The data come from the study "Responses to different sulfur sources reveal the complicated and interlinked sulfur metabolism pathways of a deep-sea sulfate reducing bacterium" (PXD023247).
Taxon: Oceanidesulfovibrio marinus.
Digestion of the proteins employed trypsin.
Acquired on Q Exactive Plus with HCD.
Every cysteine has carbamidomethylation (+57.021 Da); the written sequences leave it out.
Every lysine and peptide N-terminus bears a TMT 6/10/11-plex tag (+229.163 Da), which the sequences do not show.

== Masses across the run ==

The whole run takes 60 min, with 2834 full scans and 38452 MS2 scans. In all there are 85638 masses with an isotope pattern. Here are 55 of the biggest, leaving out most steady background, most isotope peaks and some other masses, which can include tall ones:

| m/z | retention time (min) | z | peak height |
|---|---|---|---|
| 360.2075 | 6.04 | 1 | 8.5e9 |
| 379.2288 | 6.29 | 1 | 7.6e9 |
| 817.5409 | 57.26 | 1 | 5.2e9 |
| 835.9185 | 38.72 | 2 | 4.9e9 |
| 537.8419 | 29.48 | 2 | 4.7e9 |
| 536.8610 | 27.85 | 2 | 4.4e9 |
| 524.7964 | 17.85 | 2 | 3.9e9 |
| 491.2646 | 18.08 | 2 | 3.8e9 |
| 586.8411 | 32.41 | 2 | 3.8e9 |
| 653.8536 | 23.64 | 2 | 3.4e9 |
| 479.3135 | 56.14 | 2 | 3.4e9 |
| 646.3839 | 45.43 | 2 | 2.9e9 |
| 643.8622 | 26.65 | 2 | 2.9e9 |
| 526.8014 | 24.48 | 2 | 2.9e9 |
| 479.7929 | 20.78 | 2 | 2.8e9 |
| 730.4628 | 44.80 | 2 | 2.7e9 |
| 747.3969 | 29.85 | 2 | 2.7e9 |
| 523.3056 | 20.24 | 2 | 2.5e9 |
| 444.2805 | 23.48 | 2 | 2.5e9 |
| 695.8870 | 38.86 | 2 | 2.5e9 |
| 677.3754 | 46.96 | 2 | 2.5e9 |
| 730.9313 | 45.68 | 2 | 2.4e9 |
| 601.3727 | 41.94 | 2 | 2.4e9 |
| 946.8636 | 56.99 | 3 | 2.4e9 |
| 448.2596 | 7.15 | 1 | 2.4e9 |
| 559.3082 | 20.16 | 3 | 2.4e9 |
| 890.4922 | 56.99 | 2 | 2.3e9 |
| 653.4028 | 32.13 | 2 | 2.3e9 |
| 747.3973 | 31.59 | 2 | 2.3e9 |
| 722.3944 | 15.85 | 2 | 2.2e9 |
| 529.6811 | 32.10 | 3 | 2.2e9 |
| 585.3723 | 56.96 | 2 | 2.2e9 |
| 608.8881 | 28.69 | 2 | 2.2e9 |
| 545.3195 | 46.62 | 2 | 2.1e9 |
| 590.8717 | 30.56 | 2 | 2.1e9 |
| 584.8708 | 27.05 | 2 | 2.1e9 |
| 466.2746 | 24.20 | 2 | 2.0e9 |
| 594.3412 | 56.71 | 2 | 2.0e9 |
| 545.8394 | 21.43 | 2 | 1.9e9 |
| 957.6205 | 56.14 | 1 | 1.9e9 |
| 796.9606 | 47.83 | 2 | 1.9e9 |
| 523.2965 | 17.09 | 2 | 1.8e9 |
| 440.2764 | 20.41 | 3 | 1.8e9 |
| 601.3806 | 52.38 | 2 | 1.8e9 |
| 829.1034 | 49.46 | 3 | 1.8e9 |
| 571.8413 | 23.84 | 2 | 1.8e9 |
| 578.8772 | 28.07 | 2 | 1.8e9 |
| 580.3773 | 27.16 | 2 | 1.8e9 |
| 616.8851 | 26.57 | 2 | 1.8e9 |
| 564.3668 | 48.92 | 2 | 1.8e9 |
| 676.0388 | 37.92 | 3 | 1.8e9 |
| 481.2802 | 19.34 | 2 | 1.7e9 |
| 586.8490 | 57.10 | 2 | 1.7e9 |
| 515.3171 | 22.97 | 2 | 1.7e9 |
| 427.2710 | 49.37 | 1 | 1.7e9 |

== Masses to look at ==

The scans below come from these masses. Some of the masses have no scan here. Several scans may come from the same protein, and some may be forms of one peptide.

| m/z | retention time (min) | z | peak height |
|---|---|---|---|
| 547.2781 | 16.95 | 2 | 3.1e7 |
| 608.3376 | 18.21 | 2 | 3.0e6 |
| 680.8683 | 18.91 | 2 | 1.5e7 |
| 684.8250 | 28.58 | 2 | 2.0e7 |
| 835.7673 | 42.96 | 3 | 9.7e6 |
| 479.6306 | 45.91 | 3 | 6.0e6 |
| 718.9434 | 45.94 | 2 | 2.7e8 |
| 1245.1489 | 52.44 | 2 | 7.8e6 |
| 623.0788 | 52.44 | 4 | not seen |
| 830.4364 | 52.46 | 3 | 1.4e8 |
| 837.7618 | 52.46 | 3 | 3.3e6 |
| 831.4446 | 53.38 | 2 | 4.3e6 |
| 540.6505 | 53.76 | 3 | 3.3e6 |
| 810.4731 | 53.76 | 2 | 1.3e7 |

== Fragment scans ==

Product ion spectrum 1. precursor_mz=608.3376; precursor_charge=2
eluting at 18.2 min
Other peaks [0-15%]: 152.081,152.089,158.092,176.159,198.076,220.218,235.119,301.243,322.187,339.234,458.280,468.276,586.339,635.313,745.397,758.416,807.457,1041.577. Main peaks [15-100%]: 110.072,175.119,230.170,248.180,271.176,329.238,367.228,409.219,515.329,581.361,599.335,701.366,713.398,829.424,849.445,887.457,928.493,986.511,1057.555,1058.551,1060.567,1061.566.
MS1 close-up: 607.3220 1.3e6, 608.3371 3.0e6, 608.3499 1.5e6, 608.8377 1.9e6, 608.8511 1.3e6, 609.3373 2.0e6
Leading candidate: HTLPESFR (0.99)
From: HDOD domain-containing protein (E8L03_19050, A0ABX6NJV6)
Explained peaks:
y1 175.119
tag ion 230.170
parent-H2O++ 599.335
y7 849.445
b3 581.361
y3 409.219
b1 367.228
imm. H 110.072
y1-NH3 158.092
y5 635.313
b2 468.276
y2 322.187
a1 339.234
b5 807.457
Likely co-fragmented peptide: VEQDQVIR (2+), giving b2 458.280, y4 515.329, b3 586.339, b4 701.366, y6 758.416, b5 829.424, y7 887.457, b6 928.493, b7 1041.577

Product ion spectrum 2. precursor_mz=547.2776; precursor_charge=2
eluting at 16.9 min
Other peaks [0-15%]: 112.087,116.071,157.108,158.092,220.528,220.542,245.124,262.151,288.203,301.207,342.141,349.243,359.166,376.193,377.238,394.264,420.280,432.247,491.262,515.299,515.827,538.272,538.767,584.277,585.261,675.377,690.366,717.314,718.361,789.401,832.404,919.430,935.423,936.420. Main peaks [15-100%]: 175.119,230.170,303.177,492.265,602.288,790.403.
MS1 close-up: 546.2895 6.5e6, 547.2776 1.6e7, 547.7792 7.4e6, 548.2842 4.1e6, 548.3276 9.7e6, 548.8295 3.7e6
Leading candidate: FDPENSR (0.99)
From: Glycosyltransferase (DQK91_03555, A0A6P1ZKB6)
Explained peaks:
y5 602.288
b2 492.265
y1 175.119
tag ion 230.170
b4 718.361
y3 376.193
y1-NH3 158.092
b1 377.238
imm. R-NH3 112.087
y5-NH3 585.261
b5 832.404
a1 349.243
parent-H2O++ 538.272
y2 262.151
y2-NH3 245.124
parent-NH3++ 538.767
b6 919.430
y5-H2O 584.277
y6 717.314
y1-H2O 157.108
a4 690.366

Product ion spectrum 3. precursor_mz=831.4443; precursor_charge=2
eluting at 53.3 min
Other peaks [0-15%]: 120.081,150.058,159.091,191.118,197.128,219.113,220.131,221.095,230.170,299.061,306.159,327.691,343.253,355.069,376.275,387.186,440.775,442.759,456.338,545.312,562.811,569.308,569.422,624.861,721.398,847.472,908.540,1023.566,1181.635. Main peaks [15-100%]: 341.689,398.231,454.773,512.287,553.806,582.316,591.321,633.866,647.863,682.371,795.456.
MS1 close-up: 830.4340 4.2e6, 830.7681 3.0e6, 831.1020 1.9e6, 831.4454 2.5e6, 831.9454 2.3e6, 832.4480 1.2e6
Leading candidate: EVSHLIDTGIFAM (0.99)
From: GAF domain-containing protein (DQK91_14650, A0A6P1ZEV7)
Explained peaks:
b9++ 591.321
b9-H2O++ 582.316
b7++ 512.287
b10++ 647.863
b6++ 454.773
b4 682.371
b8-H2O++ 553.806
b5 795.456
imm. F 120.081
int FA 219.113
b8++ 562.811
tag ion 230.170
b6 908.540
int FA-CO 191.118
y1 150.058
b3 545.312
y2 221.095
b7 1023.566
b11++ 721.398
b9 1181.635
int IDTG 387.186

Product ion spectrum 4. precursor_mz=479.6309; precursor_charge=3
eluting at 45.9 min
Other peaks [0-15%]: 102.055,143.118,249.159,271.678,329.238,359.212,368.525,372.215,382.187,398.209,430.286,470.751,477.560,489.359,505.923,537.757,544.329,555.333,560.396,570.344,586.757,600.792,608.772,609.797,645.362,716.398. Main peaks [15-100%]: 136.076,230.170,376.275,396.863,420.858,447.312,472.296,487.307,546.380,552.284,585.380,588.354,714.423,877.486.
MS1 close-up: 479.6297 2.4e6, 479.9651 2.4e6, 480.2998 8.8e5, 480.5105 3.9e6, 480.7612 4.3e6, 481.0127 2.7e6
Leading candidate: ELIEYIAK (0.99)
From: RNA-binding protein KhpA (khpA, A0A6P1ZKP7)
Explained peaks:
y2 447.312
imm. Y 136.076
y1 376.275
b4 714.423
tag ion 230.170
b2 472.296
b5 877.486
b3 585.380
y3 560.396
imm. E 102.055
b1 359.212
y2-NH3 430.286

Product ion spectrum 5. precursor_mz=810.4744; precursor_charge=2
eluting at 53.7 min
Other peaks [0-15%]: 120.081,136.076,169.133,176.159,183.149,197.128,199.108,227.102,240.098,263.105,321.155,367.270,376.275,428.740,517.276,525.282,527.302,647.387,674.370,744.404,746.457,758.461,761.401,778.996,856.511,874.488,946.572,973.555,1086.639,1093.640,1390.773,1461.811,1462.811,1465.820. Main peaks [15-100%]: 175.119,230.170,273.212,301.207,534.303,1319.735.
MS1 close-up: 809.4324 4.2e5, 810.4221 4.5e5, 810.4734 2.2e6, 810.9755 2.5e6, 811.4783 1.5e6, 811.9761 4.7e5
Leading candidate: APEFSLVIPVYR (0.99)
From: Glycosyltransferase (DQK91_03555, A0A6P1ZKB6)
Explained peaks:
b1 301.207
tag ion 230.170
y11 1319.735
a1 273.212
y1 175.119
y4 534.303
b7 973.555
b8 1086.639
b3 527.302
y4-NH3 517.276
y9 1093.640
b6 874.488
imm. F 120.081
y2-NH3 321.155
int PE 227.102
y5 647.387
imm. Y 136.076
y8 946.572
int PV 197.128
int PE-CO 199.108
int PV-CO 169.133
b4 674.370
y6 746.457
b5 761.401

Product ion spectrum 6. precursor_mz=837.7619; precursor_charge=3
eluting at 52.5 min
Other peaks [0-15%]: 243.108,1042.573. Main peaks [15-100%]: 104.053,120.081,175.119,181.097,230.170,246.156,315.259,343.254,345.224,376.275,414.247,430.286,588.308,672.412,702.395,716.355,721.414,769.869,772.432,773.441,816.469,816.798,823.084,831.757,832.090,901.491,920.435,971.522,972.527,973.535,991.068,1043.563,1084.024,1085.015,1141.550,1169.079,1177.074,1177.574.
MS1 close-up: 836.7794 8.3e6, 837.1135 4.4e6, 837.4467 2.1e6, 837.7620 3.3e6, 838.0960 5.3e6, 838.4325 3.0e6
Leading candidate: no confident match

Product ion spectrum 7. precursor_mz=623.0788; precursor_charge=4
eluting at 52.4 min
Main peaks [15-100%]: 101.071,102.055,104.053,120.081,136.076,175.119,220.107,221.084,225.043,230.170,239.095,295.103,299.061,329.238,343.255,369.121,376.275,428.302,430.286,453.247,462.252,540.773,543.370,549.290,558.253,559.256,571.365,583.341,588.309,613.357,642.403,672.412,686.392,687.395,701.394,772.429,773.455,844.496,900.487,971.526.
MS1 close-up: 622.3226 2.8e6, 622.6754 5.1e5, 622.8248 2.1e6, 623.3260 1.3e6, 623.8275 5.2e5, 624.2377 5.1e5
Leading candidate: ISIETAETMNQAAQALNEVAR (0.99)
From: HAMP domain-containing protein (E8L03_19785, A0ABX6NLB8)
Explained peaks:
y5 588.309
tag ion 230.170
b4 672.412
y7 772.429
b3 543.370
imm. E 102.055
y6 701.394
y8 900.487
imm. M 104.053
b5 773.455
imm. Q 101.071
y1 175.119
y9 971.526
b6 844.496
b2 430.286
b1 343.255

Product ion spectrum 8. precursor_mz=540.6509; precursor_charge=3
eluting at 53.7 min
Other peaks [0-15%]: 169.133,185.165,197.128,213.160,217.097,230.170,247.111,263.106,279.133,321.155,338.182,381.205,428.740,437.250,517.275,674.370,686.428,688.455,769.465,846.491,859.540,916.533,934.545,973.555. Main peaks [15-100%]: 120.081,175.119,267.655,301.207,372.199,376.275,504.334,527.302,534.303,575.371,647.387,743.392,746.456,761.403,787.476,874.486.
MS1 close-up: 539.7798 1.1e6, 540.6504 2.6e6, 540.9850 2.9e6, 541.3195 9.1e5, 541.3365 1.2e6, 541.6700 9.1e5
The same neutral mass as scan 5, in a different charge state and at about the same time. The peaks in common include that scan's b4, b5, b6, b7, y1, y4, y5 and y6.
Leading candidate: APEFSLVIPVYR (0.99)
From: Glycosyltransferase (DQK91_03555, A0A6P1ZKB6)
Explained peaks:
y4 534.303
imm. F 120.081
y5 647.387
b5-H2O 743.392
b5 761.403
b3 527.302
b6 874.486
y6 746.456
y4++ 267.655
y1 175.119
b1 301.207
b4 674.370
b7 973.555
y4-NH3 517.275
int PV-CO 169.133
tag ion 230.170
y2-NH3 321.155
int PV 197.128
y2 338.182
int LV-CO 185.165
y3 437.250
y7 859.540
int LV 213.160
a6 846.491
Likely co-fragmented peptide: ITLETFLAQK (3+), giving y1 376.275, y2 504.334, y3 575.371, b4 686.428, y4 688.455, b5 787.476, b6 934.545

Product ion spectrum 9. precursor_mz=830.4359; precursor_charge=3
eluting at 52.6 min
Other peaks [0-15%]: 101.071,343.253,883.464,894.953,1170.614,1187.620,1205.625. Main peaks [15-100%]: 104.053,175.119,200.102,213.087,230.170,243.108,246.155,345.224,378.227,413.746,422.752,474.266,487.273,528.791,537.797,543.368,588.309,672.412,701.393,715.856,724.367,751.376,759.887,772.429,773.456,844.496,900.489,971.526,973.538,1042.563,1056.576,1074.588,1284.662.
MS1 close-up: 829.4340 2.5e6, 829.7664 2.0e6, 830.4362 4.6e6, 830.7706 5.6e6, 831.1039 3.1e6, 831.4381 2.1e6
The same neutral mass as scan 7, in a different charge state and at about the same time. Recurring here: scan 7's b5, b6, y1, y5, y6, y7, y8 and y9.
Leading candidate: ISIETAETMNQAAQALNEVAR (0.99)
From: HAMP domain-containing protein (E8L03_19785, A0ABX6NLB8)
Explained peaks:
y9 971.526
b7 973.538
y10 1042.563
y7 772.429
y8 900.489
b6 844.496
y6 701.393
y5 588.309
b5 773.456
b8 1074.588
imm. M 104.053
b4 672.412
y1 175.119
y2 246.155
b8-H2O 1056.576
int NQ 243.108
y3 345.224
y12 1284.662
int QA 200.102
b3 543.368
y4 474.266
tag ion 230.170
y8-NH3 883.464
y11 1170.614
b9-H2O 1187.620
b1 343.253
imm. Q 101.071
b9 1205.625

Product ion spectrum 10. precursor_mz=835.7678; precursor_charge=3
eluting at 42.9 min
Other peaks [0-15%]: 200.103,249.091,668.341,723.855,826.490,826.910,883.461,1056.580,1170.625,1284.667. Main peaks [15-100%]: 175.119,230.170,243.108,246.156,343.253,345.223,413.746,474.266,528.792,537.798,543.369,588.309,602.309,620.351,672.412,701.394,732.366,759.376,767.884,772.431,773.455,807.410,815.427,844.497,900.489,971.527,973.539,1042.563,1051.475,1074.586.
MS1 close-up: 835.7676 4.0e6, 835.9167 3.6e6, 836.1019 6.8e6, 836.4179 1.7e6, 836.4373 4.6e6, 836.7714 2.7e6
Compared with scan 7, the neutral mass is about 16.00 Da heavier. The peaks in common include scan 7's b5, b6, y1, y5, y6, y7, y8 and y9.
Leading candidate: ISIETAETM[Oxidation]NQAAQALNEVAR (0.99)
From: HAMP domain-containing protein (E8L03_19785, A0ABX6NLB8)
Explained peaks:
y9 971.527
b7 973.539
y10 1042.563
y7 772.431
y8 900.489
y1 175.119
y6 701.394
b6 844.497
b5 773.455
y5 588.309
b4 672.412
y2 246.156
b8 1074.586
y3 345.223
tag ion 230.170
int NQ 243.108
b1 343.253
y4 474.266
b3 543.369
y12 1284.667
y11 1170.625
int TM[Oxidation] 249.091
b8-H2O 1056.580
y8-NH3 883.461
b6-H2O 826.490
int QA 200.103

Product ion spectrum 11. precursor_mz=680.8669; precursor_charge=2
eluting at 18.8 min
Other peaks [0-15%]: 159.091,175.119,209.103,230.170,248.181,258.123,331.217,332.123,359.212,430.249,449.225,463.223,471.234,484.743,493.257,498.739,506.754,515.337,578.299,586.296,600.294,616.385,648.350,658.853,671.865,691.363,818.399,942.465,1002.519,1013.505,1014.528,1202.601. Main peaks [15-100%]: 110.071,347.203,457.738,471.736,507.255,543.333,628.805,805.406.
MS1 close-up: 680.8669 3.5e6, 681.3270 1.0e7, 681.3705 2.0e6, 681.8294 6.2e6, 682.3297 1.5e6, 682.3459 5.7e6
Leading candidate: EALPTASDATR (0.99)
From: TetR/AcrR family transcriptional regulator (DQK91_06220, A0A6P1ZM42)
Explained peaks:
y3 347.203
b3 543.333
y8 818.399
b2 430.249
y1 175.119
tag ion 230.170
b1 359.212
b8 1014.528
parent-H2O++ 671.865
a1 331.217
y10 1002.519
a3 515.337

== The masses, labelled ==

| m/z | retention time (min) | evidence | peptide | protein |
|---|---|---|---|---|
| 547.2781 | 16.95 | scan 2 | FDPENSR | Glycosyltransferase (A0A6P1ZKB6) |
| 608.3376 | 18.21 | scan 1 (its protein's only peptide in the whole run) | HTLPESFR | HDOD domain-containing protein (A0ABX6NJV6) (rests on one peptide) |
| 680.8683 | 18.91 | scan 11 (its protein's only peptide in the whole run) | EALPTASDATR | TetR/AcrR family transcriptional regulator (A0A6P1ZM42) (rests on one peptide) |
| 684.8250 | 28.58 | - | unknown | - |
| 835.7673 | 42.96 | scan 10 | ISIETAETM[Oxidation]NQAAQALNEVAR | HAMP domain-containing protein (A0ABX6NLB8) |
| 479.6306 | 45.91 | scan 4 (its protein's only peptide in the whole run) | ELIEYIAK | khpA (rests on one peptide) |
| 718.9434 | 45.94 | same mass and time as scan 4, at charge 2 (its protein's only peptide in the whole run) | ELIEYIAK | khpA (rests on one peptide) |
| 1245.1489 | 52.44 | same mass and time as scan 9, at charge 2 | ISIETAETMNQAAQALNEVAR | HAMP domain-containing protein (A0ABX6NLB8) |
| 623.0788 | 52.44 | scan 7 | ISIETAETMNQAAQALNEVAR | HAMP domain-containing protein (A0ABX6NLB8) |
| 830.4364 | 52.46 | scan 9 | ISIETAETMNQAAQALNEVAR | HAMP domain-containing protein (A0ABX6NLB8) |
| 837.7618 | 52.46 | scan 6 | unknown | - |
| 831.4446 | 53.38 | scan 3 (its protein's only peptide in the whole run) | EVSHLIDTGIFAM | GAF domain-containing protein (A0A6P1ZEV7) (rests on one peptide) |
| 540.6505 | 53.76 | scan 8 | APEFSLVIPVYR | Glycosyltransferase (A0A6P1ZKB6) |
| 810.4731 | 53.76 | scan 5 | APEFSLVIPVYR | Glycosyltransferase (A0A6P1ZKB6) |

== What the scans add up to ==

- Scans 2, 5 and 8: 2 peptides of Glycosyltransferase (DQK91_03555, A0A6P1ZKB6). These scans cover residues 6-17 and 314-320 of its 325 residues.